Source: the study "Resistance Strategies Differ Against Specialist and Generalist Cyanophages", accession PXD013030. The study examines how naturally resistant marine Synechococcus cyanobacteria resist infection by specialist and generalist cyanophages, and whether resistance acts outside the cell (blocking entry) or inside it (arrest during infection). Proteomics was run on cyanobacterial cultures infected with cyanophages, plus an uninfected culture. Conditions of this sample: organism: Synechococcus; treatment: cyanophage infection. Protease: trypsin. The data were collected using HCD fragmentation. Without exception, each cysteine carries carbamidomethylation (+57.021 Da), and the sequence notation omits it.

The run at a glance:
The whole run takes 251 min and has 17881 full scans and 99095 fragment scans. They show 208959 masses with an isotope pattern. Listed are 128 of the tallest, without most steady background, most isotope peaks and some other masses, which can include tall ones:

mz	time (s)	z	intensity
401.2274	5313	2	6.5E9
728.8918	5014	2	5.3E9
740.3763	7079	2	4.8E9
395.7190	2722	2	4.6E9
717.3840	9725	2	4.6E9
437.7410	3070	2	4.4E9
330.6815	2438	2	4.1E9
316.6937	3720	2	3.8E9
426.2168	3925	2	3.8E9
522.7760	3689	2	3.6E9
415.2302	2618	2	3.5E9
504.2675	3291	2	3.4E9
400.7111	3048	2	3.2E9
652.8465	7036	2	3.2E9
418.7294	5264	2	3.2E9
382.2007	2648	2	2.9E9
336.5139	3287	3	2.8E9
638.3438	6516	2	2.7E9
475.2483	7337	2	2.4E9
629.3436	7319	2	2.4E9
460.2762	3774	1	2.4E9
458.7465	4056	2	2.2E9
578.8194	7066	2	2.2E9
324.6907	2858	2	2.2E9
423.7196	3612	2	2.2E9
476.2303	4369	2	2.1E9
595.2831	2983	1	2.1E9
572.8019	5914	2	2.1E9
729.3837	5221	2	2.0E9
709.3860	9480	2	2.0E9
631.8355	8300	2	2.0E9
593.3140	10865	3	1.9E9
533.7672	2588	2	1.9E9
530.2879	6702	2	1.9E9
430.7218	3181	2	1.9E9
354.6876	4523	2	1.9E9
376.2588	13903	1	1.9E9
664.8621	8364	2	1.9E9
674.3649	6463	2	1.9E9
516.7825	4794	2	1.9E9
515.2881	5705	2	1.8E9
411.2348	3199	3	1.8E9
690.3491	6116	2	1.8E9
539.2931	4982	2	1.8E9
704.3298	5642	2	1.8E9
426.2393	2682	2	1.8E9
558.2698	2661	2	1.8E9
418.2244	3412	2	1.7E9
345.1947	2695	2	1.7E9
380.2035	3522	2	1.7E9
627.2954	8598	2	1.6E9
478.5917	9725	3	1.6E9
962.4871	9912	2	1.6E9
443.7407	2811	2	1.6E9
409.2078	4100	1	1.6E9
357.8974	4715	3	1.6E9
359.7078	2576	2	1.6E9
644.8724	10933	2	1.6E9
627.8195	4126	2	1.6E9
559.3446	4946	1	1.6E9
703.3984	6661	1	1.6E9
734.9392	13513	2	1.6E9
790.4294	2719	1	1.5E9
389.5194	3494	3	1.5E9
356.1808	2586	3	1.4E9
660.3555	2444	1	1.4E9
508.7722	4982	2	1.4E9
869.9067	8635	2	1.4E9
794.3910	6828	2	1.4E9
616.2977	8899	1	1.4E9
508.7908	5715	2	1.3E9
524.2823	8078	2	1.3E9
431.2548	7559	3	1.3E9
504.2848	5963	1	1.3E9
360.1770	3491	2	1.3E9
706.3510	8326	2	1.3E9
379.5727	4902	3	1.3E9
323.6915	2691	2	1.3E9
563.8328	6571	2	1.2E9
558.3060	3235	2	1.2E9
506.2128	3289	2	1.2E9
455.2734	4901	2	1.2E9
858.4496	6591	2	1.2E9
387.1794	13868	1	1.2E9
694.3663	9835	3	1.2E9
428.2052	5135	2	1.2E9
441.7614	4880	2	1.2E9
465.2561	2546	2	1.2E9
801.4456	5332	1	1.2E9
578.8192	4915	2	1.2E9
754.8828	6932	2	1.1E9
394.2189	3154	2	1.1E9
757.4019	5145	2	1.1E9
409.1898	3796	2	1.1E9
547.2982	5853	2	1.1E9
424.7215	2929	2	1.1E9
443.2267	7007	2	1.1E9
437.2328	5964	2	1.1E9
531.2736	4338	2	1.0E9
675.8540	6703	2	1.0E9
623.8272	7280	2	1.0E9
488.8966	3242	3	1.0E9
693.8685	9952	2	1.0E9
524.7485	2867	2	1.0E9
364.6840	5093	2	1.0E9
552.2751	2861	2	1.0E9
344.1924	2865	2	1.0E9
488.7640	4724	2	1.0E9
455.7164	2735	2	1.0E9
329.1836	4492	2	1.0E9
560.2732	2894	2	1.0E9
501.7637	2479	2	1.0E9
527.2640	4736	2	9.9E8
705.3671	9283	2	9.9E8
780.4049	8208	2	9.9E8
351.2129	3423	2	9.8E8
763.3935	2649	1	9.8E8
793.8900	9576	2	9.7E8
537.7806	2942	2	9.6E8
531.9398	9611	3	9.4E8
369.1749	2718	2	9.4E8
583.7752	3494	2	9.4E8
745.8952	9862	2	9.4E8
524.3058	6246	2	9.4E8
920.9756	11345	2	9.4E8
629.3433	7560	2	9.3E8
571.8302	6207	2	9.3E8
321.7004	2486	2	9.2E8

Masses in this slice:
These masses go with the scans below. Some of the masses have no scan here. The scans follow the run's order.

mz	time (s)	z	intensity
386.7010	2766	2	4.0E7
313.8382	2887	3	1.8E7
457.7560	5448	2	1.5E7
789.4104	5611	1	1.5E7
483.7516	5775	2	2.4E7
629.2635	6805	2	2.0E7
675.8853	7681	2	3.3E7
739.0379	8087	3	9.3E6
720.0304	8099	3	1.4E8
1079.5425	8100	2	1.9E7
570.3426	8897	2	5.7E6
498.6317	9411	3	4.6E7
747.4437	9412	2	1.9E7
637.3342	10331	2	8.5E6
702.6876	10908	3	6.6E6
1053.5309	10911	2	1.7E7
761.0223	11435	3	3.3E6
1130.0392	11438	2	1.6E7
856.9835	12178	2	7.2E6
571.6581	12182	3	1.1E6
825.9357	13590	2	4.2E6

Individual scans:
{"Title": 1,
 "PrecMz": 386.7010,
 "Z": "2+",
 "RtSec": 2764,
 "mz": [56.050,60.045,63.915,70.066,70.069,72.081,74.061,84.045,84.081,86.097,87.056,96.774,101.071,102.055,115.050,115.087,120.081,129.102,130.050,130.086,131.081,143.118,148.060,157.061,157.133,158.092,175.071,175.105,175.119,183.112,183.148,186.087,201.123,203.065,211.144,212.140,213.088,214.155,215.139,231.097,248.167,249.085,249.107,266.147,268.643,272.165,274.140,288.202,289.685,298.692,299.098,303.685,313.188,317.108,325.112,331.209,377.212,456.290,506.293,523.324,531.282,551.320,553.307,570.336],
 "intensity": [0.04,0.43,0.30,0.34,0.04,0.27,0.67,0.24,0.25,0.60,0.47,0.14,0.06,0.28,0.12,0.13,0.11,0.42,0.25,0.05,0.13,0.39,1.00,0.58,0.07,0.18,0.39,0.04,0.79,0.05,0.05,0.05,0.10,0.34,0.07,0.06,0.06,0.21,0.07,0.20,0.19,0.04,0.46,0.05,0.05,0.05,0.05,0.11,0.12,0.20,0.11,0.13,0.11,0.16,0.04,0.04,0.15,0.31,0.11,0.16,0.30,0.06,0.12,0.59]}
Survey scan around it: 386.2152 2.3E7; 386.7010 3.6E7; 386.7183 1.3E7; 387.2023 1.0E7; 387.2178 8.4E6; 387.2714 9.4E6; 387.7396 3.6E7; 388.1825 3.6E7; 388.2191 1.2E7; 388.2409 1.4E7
Peptide matches:
1. SDNAPIR, probability 80%
Labelled peaks: 175.119 (y1), 86.097 (imm L/I), 570.336 (y5), 87.056 (imm N), 60.045 (a1), 175.071 (a2), 203.065 (b2), 70.066 (imm P), 456.290 (y4), 158.092 (y1-NH3), 317.108 (b3), 553.307 (y5-NH3), 288.202 (y2), 299.098 (b3-H2O)

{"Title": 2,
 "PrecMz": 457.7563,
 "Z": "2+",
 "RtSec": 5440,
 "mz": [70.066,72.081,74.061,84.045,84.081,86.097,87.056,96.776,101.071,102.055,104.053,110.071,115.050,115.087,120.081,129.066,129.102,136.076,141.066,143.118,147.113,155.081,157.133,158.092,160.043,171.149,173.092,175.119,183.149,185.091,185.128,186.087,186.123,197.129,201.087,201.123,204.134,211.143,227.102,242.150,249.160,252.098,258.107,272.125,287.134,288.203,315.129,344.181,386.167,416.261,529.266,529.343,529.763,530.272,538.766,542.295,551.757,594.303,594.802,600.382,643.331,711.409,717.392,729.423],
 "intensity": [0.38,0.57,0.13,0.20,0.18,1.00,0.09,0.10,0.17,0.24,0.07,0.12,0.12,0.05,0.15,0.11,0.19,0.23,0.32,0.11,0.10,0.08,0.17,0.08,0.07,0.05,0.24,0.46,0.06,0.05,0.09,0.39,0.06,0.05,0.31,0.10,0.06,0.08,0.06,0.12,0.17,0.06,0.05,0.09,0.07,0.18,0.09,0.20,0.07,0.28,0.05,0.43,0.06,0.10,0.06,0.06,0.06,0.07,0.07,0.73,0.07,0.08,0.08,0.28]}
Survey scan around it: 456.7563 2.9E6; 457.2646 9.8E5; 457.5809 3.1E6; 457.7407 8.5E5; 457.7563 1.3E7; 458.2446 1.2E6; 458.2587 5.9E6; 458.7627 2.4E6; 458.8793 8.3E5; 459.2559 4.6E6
Peptide matches:
1. GGAEALQLR, probability 99%
Labelled peaks: 86.097 (imm L/I), 600.382 (y5), 175.119 (y1), 529.343 (y4), 186.087 (b3), 201.087 (AE internal), 416.261 (y3), 729.423 (y6), 102.055 (imm E), 173.092 (AE-CO internal), 84.045 (imm E-H2O), 288.203 (y2), 101.071 (imm Q), 157.133 (AL-CO internal), 115.050 (b2), 242.150 (LQ internal), 129.066 (GA internal), 87.056 (a2), 185.128 (AL internal), 315.129 (b4), 272.125 (AEA internal), 711.409 (y6-H2O), 158.092 (a3), 287.134 (a4), 386.167 (b5), 258.107 (GAE internal)

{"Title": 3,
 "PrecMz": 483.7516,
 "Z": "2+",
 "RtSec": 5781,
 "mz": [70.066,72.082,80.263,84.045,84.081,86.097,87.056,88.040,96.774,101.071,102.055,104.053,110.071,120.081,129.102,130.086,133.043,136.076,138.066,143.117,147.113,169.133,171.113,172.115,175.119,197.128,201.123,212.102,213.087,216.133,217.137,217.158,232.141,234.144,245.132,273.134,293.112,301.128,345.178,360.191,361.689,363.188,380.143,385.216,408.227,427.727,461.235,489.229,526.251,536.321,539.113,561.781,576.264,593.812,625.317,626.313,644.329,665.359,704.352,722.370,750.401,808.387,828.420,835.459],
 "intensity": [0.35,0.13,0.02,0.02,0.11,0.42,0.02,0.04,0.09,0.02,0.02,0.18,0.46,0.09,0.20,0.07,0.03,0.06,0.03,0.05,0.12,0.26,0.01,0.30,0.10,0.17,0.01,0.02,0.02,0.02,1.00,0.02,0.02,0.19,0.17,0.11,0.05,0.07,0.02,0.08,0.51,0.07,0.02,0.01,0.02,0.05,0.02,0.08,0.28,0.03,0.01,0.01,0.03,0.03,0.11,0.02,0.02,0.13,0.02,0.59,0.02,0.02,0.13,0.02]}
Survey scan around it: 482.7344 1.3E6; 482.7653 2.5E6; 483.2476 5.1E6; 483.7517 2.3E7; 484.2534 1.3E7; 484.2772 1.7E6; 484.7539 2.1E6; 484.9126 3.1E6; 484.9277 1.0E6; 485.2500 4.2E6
Peptide matches:
1. MLPVYESK, probability 99%
Labelled peaks: 217.137 (a2), 722.370 (y6), 361.689 (y6 2+), 86.097 (imm L/I), 70.066 (imm P), 526.251 (y4), 169.133 (PV-CO internal), 129.102 (y1-H2O), 234.144 (y2), 104.053 (imm M), 197.128 (PV internal), 245.132 (b2), 72.082 (imm V), 147.113 (y1), 84.081 (imm K-NH3), 625.317 (y5), 360.191 (PVY internal), 363.188 (y3), 130.086 (y1-NH3), 136.076 (imm Y), 293.112 (YE internal), 576.264 (PVYES internal), 84.045 (imm E-H2O), 345.178 (y3-H2O), 102.055 (imm E), 380.143 (YES internal), 216.133 (y2-H2O), 835.459 (y7)

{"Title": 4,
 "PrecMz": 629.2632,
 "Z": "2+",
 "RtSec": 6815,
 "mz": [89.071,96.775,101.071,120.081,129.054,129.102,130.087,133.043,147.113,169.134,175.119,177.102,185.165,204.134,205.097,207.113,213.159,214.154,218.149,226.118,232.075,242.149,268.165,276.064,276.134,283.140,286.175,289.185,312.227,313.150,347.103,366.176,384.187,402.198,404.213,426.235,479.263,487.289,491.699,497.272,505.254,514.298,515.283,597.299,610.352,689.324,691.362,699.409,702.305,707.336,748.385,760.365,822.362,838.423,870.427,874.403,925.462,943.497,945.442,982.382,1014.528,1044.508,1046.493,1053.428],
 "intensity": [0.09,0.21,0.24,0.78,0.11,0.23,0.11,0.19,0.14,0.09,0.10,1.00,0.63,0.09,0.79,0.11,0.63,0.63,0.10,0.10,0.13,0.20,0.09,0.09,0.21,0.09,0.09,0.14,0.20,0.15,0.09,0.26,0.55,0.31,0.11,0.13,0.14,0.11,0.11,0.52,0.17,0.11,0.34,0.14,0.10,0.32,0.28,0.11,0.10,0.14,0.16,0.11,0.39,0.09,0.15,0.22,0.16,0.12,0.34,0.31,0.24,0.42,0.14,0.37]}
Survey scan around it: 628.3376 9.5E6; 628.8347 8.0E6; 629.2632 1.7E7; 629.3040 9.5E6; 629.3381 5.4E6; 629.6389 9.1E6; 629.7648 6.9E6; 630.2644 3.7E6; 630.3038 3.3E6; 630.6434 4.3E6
Peptide matches:
1. GFACDW(ox)TDAAK, probability 75%
Labelled peaks: 177.102 (a2), 205.097 (b2), 120.081 (imm F), 822.362 (y7), 1053.428 (y9), 689.324 (y6-H2O), 129.102 (y1-H2O), 276.134 (b3), 133.043 (imm C(cam)), 707.336 (y6), 289.185 (y3), 147.113 (y1), 404.213 (y4), 491.699 (y8 2+), 130.087 (y1-NH3), 218.149 (y2), 347.103 (ACD internal)

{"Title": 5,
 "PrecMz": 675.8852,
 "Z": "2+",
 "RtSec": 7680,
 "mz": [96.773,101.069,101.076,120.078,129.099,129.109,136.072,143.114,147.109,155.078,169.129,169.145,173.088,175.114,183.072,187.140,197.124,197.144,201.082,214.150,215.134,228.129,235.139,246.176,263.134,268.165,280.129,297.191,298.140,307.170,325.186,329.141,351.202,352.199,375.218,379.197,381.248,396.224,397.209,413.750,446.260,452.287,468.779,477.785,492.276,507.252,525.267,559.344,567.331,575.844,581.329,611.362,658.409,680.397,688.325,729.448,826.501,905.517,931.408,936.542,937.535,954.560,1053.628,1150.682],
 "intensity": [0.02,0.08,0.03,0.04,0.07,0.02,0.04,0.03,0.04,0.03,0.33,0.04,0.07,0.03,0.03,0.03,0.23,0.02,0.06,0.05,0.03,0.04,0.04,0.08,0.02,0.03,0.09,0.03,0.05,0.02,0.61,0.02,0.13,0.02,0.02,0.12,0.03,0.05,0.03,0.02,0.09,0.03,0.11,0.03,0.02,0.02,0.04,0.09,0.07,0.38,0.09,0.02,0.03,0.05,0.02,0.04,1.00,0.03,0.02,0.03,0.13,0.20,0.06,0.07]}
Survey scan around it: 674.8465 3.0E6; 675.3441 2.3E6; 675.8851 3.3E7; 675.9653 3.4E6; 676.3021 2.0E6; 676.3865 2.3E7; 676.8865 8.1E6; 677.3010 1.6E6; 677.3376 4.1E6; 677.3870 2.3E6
Peptide matches:
1. EAPVQPAVIAEVK, probability 99%
Labelled peaks: 826.501 (y8), 325.186 (PVQ internal), 575.844 (y11 2+), 954.560 (y9), 937.535 (y9-NH3), 379.197 (b4-H2O), 468.779 (y9-H2O 2+), 280.129 (b3-H2O), 559.344 (y5), 446.260 (y4), 581.329 (PAVIAE internal), 1150.682 (y11), 567.331 (y11-NH3 2+), 1053.628 (y10), 298.140 (b3), 396.224 (APVQ internal), 729.448 (y7), 525.267 (b5), 268.165 (APV internal), 477.785 (y9 2+), 397.209 (b4), 658.409 (y6), 381.248 (PAVI internal), 452.287 (PAVIA internal), 905.517 (b9), 936.542 (y9-H2O), 507.252 (b5-H2O), 413.750 (y8 2+), 375.218 (y3), 611.362 (y12 2+)

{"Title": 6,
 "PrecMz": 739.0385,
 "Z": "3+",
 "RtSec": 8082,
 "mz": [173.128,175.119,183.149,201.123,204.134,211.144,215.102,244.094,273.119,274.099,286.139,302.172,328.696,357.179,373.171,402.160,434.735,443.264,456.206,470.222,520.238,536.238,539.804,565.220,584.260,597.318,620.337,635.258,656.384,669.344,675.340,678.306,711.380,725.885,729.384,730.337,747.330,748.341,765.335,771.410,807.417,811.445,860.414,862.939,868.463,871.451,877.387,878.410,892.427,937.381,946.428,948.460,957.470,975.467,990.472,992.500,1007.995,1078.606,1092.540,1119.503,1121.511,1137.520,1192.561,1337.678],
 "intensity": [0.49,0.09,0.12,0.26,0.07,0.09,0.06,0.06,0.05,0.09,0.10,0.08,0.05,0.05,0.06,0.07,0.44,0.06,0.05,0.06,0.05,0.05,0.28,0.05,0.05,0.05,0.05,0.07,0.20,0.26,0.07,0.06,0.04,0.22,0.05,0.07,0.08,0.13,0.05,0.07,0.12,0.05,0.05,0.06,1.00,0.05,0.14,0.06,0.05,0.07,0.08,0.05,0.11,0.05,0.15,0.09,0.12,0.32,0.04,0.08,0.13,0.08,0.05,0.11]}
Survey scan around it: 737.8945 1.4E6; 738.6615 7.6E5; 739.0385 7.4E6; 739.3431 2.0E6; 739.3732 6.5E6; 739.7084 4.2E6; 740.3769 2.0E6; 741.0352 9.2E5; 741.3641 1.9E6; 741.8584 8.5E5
Peptide matches: unknown

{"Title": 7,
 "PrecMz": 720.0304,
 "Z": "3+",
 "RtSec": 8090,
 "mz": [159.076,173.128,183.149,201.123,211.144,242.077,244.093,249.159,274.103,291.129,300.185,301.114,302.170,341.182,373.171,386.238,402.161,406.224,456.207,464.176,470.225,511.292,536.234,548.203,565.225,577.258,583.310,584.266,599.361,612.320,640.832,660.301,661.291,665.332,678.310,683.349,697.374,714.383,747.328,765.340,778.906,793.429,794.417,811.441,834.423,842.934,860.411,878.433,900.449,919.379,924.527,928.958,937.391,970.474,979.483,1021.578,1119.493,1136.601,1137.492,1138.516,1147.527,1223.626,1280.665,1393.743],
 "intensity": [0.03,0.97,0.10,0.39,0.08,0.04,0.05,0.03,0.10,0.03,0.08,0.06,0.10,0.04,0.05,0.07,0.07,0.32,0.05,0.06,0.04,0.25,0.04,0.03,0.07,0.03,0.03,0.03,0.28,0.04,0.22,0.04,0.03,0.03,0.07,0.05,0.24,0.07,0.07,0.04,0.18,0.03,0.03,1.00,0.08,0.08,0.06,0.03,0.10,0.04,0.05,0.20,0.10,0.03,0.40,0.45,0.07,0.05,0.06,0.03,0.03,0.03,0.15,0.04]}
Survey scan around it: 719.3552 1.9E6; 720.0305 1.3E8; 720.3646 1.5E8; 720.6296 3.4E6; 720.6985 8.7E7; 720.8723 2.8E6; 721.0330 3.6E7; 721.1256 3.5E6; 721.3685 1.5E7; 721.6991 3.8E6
Peptide matches:
1. SLTGDQYLGSDPLPDGRPAAK, probability 99%
Labelled peaks: 811.441 (y8), 173.128 (a2), 1021.578 (y10), 979.483 (y19 2+), 201.123 (b2), 406.224 (y8 2+), 599.361 (y6), 511.292 (y10 2+), 697.374 (y14 2+), 640.832 (y13 2+), 928.958 (y18 2+), 778.906 (y15 2+), 1280.665 (y13), 900.449 (y17 2+), 302.170 (b3), 183.149 (PL-CO internal), 274.103 (TGD internal), 842.934 (y16 2+), 300.185 (y6 2+), 211.144 (PL internal), 834.423 (y16-NH3 2+), 1119.493 (b11-H2O), 402.161 (TGDQ internal), 747.328 (b7-H2O), 714.383 (y7), 386.238 (y4), 301.114 (GDQ internal), 860.411 (b8-H2O), 464.176 (GDQY internal), 924.527 (y9), 373.171 (LGSD internal), 456.207 (b5-H2O), 1136.601 (y11), 244.093 (DQ internal), 765.340 (b7), 1393.743 (y14), 612.320 (y12 2+), 341.182 (b4-H2O), 970.474 (y19-H2O 2+), 584.266 (b6-H2O), 794.417 (y8-NH3), 159.076 (TG internal), 793.429 (y8-H2O), 1223.626 (y12)

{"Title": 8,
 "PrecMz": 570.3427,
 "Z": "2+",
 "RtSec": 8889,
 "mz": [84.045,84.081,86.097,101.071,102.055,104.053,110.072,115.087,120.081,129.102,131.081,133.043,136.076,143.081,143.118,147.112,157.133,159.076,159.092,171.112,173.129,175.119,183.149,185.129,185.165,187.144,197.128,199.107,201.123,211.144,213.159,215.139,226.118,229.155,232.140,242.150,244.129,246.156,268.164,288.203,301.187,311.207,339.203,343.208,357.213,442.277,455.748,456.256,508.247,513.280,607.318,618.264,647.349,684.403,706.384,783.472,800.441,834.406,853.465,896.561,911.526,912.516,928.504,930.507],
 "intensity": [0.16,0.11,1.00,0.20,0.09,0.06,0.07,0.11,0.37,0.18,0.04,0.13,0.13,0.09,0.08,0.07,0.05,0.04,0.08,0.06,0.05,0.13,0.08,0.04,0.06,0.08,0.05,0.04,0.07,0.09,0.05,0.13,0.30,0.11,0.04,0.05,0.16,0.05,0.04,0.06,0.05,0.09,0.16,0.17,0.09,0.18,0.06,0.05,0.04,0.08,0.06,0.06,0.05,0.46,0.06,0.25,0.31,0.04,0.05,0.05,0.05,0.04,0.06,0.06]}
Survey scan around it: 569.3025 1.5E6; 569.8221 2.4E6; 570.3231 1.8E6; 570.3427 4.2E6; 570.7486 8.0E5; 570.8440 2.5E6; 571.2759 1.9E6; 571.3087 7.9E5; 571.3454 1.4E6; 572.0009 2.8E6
Peptide matches: unknown

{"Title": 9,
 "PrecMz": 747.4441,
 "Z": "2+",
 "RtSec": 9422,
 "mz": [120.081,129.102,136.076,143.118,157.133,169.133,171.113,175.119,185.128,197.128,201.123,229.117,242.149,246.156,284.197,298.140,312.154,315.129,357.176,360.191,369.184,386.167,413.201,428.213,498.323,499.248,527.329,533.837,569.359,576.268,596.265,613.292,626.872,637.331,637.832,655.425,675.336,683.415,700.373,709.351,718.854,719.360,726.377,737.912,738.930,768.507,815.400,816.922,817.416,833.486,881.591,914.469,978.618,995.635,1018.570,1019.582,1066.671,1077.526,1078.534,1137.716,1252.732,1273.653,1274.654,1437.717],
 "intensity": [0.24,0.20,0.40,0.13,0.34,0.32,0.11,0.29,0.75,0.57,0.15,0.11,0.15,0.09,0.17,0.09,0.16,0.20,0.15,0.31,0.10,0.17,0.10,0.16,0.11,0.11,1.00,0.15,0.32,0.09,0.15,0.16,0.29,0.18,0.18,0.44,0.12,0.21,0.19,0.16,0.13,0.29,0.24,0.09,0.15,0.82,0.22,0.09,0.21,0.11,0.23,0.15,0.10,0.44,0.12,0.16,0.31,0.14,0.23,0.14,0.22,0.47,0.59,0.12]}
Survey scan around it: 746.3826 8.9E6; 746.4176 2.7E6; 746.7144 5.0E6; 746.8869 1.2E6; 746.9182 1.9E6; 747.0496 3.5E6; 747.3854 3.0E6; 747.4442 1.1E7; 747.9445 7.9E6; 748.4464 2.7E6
Peptide matches:
1. GAIDAANILKPALAR, probability 99%
Labelled peaks: 527.329 (y5), 768.507 (y7), 185.128 (AI internal), 655.425 (y6), 995.635 (y9), 157.133 (AI-CO internal), 569.359 (y11 2+), 1066.671 (y10), 175.119 (y1), 626.872 (y12 2+), 726.377 (b8), 881.591 (y8), 1252.732 (y12), 683.415 (y13 2+), 709.351 (b8-NH3), 428.213 (b5), 613.292 (b7), 738.930 (p-NH3 2+), 533.837 (y10 2+), 596.265 (b7-NH3), 242.149 (b3), 201.123 (ID-CO internal), 357.176 (b4), 1137.716 (y11), 498.323 (y9 2+), 229.117 (ID internal), 499.248 (b6), 978.618 (y9-NH3), 246.156 (y2)

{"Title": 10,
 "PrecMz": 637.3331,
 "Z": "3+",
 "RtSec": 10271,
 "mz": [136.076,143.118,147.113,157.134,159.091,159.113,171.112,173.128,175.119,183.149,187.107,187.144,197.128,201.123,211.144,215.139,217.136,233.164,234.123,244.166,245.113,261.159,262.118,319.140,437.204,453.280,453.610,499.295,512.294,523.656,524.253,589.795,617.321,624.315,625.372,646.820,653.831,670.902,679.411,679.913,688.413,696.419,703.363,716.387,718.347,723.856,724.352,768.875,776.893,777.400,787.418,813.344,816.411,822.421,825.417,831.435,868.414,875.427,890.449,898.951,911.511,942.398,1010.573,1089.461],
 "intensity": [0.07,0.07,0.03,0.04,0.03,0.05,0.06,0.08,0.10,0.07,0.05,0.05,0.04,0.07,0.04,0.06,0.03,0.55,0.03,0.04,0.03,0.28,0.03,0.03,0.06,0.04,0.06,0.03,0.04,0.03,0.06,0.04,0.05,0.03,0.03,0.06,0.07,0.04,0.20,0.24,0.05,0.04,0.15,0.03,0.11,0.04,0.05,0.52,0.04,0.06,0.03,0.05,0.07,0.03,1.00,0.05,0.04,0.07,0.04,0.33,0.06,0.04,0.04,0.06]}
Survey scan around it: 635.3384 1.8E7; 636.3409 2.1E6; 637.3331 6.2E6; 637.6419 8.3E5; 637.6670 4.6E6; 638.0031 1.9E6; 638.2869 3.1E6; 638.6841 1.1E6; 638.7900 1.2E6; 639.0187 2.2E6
Peptide matches:
1. QN(deam)QIDEGLVSQALSLHR as its M+1 isotope, probability 45%
Labelled peaks: 175.119 (y1), 911.511 (y8), 512.294 (y4), 696.419 (y6), 1010.573 (y9), 625.372 (y5)

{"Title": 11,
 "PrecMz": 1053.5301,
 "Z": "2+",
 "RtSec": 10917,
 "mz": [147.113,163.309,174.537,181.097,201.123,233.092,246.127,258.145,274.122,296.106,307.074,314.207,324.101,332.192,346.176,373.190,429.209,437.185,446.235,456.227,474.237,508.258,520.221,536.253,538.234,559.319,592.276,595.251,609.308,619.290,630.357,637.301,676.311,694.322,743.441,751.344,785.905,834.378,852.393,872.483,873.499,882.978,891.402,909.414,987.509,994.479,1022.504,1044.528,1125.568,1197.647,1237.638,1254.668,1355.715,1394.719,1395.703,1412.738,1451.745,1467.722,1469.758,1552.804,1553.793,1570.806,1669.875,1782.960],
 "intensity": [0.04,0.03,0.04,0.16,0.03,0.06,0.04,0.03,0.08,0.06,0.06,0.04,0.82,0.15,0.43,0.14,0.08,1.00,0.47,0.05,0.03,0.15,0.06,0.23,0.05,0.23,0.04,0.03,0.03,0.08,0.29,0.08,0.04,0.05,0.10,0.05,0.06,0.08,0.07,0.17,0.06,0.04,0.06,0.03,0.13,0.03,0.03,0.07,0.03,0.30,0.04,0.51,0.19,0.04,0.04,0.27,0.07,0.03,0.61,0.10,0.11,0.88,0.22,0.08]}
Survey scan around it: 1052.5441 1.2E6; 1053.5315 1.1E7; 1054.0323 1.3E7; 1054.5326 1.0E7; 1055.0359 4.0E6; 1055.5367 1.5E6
Peptide matches:
1. YCLVTGGTGPLDELAINGQK, probability 99%
Labelled peaks: 437.185 (b3), 1570.806 (y16), 324.101 (b2), 1469.758 (y15), 1254.668 (y12), 446.235 (y4), 1197.647 (y11), 630.357 (y6), 1412.738 (y14), 536.253 (b4), 559.319 (y5), 1669.875 (y17), 1355.715 (y13), 872.483 (y8), 508.258 (a4), 332.192 (y3), 373.190 (CLV internal), 987.509 (y9), 1553.793 (y16-NH3), 743.441 (y7), 1552.804 (y16-H2O), 1782.960 (y18), 274.122 (CL internal), 834.378 (b8-H2O), 619.290 (b5-H2O), 429.209 (y4-NH3), 637.301 (b5), 1451.745 (y15-H2O), 1044.528 (p-H2O 2+), 852.393 (b8), 891.402 (b9-H2O), 296.106 (a2), 785.905 (y16 2+), 694.322 (b6), 751.344 (b7), 314.207 (LVT internal), 1395.703 (y14-NH3), 1237.638 (y12-NH3), 676.311 (b6-H2O), 147.113 (y1), 246.127 (CL-CO internal), 1394.719 (y14-H2O), 882.978 (y18-H2O 2+), 258.145 (y2-NH3), 474.237 (CLVT internal), 201.123 (VT internal), 909.414 (b9), 609.308 (a5)

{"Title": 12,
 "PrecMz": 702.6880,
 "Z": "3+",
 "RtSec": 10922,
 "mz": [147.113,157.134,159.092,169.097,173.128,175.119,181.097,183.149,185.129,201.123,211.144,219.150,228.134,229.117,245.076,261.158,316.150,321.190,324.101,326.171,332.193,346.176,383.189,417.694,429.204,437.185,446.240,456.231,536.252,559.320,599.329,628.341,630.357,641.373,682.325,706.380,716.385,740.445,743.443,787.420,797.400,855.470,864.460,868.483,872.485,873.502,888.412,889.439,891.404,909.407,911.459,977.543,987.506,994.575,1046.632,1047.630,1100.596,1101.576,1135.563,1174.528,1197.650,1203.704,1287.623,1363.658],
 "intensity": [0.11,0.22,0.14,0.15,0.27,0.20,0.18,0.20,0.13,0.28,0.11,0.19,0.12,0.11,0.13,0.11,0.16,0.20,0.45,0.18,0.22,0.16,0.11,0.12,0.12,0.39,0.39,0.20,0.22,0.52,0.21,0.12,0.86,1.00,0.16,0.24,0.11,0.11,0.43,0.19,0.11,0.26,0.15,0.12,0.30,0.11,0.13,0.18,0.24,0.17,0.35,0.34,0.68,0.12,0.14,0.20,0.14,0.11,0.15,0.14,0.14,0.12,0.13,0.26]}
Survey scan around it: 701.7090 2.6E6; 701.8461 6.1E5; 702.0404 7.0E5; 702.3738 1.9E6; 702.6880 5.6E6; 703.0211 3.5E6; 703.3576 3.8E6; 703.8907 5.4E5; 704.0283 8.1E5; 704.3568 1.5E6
The same neutral mass as scan 11, at another charge and at about the same time. Recurring here: that scan's y3, y4, y5, y6, y7, y8, y9 and y11.
Peptide matches:
1. YCLVTGGTGPLDELAINGQK, probability 99%
Labelled peaks: 630.357 (y6), 987.506 (y9), 559.320 (y5), 324.101 (b2), 743.443 (y7), 437.185 (b3), 446.240 (y4), 872.485 (y8), 201.123 (VT internal), 173.128 (VT-CO internal), 891.404 (b9-H2O), 157.134 (LA-CO internal), 332.193 (y3), 536.252 (b4), 599.329 (y11 2+), 183.149 (PL-CO internal), 326.171 (PLD internal), 909.407 (b9), 1100.596 (y10), 1197.650 (y11), 185.129 (LA internal), 245.076 (DE internal), 228.134 (IN internal), 229.117 (LD internal), 211.144 (PL internal), 383.189 (GPLD internal), 147.113 (y1)

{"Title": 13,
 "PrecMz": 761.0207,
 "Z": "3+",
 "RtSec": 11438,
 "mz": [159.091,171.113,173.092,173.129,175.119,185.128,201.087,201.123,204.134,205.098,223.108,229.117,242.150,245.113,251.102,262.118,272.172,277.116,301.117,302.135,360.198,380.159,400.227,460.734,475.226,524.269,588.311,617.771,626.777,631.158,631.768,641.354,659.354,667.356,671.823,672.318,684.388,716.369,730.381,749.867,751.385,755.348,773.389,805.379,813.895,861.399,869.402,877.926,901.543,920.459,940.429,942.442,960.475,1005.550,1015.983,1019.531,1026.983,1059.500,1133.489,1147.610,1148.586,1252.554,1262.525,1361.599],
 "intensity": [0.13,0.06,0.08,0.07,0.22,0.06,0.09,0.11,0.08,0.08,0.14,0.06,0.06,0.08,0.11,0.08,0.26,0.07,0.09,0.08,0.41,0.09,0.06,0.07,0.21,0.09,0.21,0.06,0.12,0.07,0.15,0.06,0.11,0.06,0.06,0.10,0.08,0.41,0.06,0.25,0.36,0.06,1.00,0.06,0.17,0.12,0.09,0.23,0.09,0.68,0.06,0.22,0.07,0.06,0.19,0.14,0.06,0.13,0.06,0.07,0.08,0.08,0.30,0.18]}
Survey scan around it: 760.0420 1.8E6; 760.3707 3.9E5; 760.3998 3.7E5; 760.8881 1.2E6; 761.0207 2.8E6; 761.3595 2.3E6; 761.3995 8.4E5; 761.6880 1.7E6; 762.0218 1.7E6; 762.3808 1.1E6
Peptide matches: unassigned

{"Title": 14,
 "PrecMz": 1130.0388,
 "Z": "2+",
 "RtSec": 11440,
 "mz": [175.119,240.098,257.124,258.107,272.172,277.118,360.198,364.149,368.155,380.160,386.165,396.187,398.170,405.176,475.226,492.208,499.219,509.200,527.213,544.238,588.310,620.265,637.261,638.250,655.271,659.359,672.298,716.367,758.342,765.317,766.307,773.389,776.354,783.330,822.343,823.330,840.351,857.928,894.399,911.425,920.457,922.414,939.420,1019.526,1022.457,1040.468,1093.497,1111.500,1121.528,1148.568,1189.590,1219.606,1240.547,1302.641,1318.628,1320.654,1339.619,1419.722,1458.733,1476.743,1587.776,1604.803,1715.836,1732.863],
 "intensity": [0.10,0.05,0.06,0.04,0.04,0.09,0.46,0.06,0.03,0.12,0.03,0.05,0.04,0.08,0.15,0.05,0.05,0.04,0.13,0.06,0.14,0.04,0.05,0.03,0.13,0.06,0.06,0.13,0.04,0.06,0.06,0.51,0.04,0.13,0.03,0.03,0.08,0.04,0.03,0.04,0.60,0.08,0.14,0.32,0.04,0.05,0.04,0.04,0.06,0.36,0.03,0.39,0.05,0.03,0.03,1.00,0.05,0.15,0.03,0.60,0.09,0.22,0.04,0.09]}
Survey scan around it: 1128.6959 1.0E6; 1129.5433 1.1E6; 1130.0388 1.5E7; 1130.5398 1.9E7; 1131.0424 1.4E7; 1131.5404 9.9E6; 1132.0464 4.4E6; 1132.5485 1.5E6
Peptide matches:
1. YSFEQQGVTAEVFGGALDGQR, probability 99%
Labelled peaks: 1320.654 (y13), 920.457 (y9), 1476.743 (y15), 773.389 (y8), 360.198 (y3), 1219.606 (y12), 1148.568 (y11), 1019.526 (y10), 1604.803 (y16), 1419.722 (y14), 475.226 (y4), 939.420 (b8), 588.310 (y5), 783.330 (b6), 716.367 (y7), 655.271 (b5), 527.213 (b4), 380.160 (b3-H2O), 175.119 (y1), 277.118 (FE internal), 1732.863 (y17), 1587.776 (y16-NH3), 405.176 (FEQ internal), 840.351 (b7), 257.124 (QQ internal), 1121.528 (p-NH3 2+), 364.149 (SFE internal), 766.307 (b6-NH3), 765.317 (b6-H2O), 1040.468 (b9), 240.098 (EQ-H2O internal), 492.208 (SFEQ internal), 1240.547 (b11), 499.219 (a4), 637.261 (b5-H2O), 1339.619 (b12), 1715.836 (y17-NH3), 1022.457 (b9-H2O), 258.107 (EQ internal), 911.425 (a8), 1111.500 (b10), 857.928 (y17-H2O 2+), 1093.497 (b10-H2O), 509.200 (b4-H2O), 398.170 (b3), 1302.641 (y13-H2O), 368.155 (EQQ-H2O internal), 638.250 (b5-NH3), 823.330 (b7-NH3), 386.165 (EQQ internal), 1458.733 (y15-H2O), 822.343 (b7-H2O)

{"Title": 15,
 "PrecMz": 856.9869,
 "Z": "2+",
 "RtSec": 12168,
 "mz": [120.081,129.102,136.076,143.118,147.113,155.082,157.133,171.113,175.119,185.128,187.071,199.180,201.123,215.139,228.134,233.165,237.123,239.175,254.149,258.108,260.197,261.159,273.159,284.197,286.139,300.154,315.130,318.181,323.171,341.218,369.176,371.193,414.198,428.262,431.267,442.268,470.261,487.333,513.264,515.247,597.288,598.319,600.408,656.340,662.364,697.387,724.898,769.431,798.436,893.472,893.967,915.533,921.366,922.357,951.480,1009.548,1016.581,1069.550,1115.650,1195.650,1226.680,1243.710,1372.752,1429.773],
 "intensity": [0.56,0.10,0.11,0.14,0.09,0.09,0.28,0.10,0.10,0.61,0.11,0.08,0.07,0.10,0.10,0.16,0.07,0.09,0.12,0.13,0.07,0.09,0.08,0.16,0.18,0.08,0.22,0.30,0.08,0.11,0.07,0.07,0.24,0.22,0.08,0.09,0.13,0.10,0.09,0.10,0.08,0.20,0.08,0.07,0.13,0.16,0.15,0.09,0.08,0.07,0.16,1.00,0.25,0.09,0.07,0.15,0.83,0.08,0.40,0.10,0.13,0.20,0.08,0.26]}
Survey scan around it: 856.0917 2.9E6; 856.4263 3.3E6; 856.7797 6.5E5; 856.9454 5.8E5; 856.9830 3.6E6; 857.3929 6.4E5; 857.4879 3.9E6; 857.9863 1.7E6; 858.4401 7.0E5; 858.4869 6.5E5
Peptide matches:
1. ALVGEQVTPSMLNLLK, probability 99%
Labelled peaks: 915.533 (y8), 1016.581 (y9), 185.128 (b2), 1115.650 (y10), 157.133 (a2), 1429.773 (y13), 414.198 (VGEQ internal), 315.130 (GEQ internal), 598.319 (b6), 1243.710 (y11), 286.139 (VGE internal), 697.387 (b7), 284.197 (b3), 258.108 (EQ internal), 1226.680 (y11-NH3), 470.261 (b5), 341.218 (b4), 187.071 (GE internal), 228.134 (QV internal), 129.102 (y1-H2O), 147.113 (y1), 442.268 (a5), 798.436 (b8), 1372.752 (y12), 600.408 (y5), 656.340 (PSMLNL internal), 260.197 (y2), 201.123 (VT internal)

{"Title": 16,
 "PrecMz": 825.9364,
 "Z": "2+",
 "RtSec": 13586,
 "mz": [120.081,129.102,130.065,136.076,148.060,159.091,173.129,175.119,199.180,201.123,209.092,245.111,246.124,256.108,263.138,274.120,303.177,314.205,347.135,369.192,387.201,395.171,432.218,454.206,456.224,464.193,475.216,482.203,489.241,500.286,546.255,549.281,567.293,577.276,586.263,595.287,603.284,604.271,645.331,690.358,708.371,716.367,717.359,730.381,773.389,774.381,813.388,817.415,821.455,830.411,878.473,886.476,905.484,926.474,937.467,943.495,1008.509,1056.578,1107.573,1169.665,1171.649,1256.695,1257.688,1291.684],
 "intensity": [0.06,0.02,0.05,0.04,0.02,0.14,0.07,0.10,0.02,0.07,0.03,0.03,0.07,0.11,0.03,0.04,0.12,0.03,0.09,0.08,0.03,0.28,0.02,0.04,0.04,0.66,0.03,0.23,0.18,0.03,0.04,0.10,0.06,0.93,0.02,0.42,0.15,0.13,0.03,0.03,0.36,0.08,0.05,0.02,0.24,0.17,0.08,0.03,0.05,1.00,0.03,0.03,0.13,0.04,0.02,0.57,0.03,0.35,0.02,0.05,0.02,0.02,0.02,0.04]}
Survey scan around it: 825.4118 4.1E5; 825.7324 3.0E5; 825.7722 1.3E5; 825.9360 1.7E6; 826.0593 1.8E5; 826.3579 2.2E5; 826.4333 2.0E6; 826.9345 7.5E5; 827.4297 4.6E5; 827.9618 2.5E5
Peptide matches:
1. (pyro)-QPWSLLLGGLNGEQR, probability 99%
Labelled peaks: 830.411 (y8), 577.276 (b5-H2O), 464.193 (b4-H2O), 943.495 (y9), 595.287 (b5), 708.371 (b6), 1056.578 (y10), 395.171 (b3), 773.389 (y7), 482.203 (b4), 489.241 (y4), 603.284 (y5), 159.091 (imm W), 303.177 (y2), 256.108 (WS-H2O internal), 175.119 (y1), 813.388 (y8-NH3), 716.367 (y6), 246.124 (WS-CO internal), 173.129 (SL-CO internal), 201.123 (SL internal), 567.293 (a5), 821.455 (b7), 1169.665 (y11), 926.474 (y9-NH3), 454.206 (a4), 274.120 (WS internal), 878.473 (b8), 690.358 (b6-H2O), 387.201 (y7 2+), 209.092 (b2), 314.205 (SLL internal), 817.415 (p-NH3 2+), 500.286 (WSLL internal), 432.218 (y3), 1257.688 (y12 isotope), 1256.695 (y12), 586.263 (y5-NH3)

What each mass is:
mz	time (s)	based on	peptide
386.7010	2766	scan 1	SDNAPIR (uncertain)
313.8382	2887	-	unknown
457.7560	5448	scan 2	GGAEALQLR
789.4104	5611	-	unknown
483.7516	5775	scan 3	MLPVYESK
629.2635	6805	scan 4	GFACDW(ox)TDAAK (uncertain)
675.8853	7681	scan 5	EAPVQPAVIAEVK
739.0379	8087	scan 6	unknown
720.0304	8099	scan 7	SLTGDQYLGSDPLPDGRPAAK
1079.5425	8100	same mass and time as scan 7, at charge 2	SLTGDQYLGSDPLPDGRPAAK
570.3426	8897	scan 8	unknown
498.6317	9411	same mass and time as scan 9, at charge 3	GAIDAANILKPALAR
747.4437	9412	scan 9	GAIDAANILKPALAR
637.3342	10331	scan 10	QN(deam)QIDEGLVSQALSLHR as its M+1 isotope (only a guess)
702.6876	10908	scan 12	YCLVTGGTGPLDELAINGQK
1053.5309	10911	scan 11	YCLVTGGTGPLDELAINGQK
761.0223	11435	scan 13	unknown
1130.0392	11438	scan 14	YSFEQQGVTAEVFGGALDGQR
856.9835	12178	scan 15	ALVGEQVTPSMLNLLK
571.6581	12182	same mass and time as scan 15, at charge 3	ALVGEQVTPSMLNLLK
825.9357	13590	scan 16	(pyro)-QPWSLLLGGLNGEQR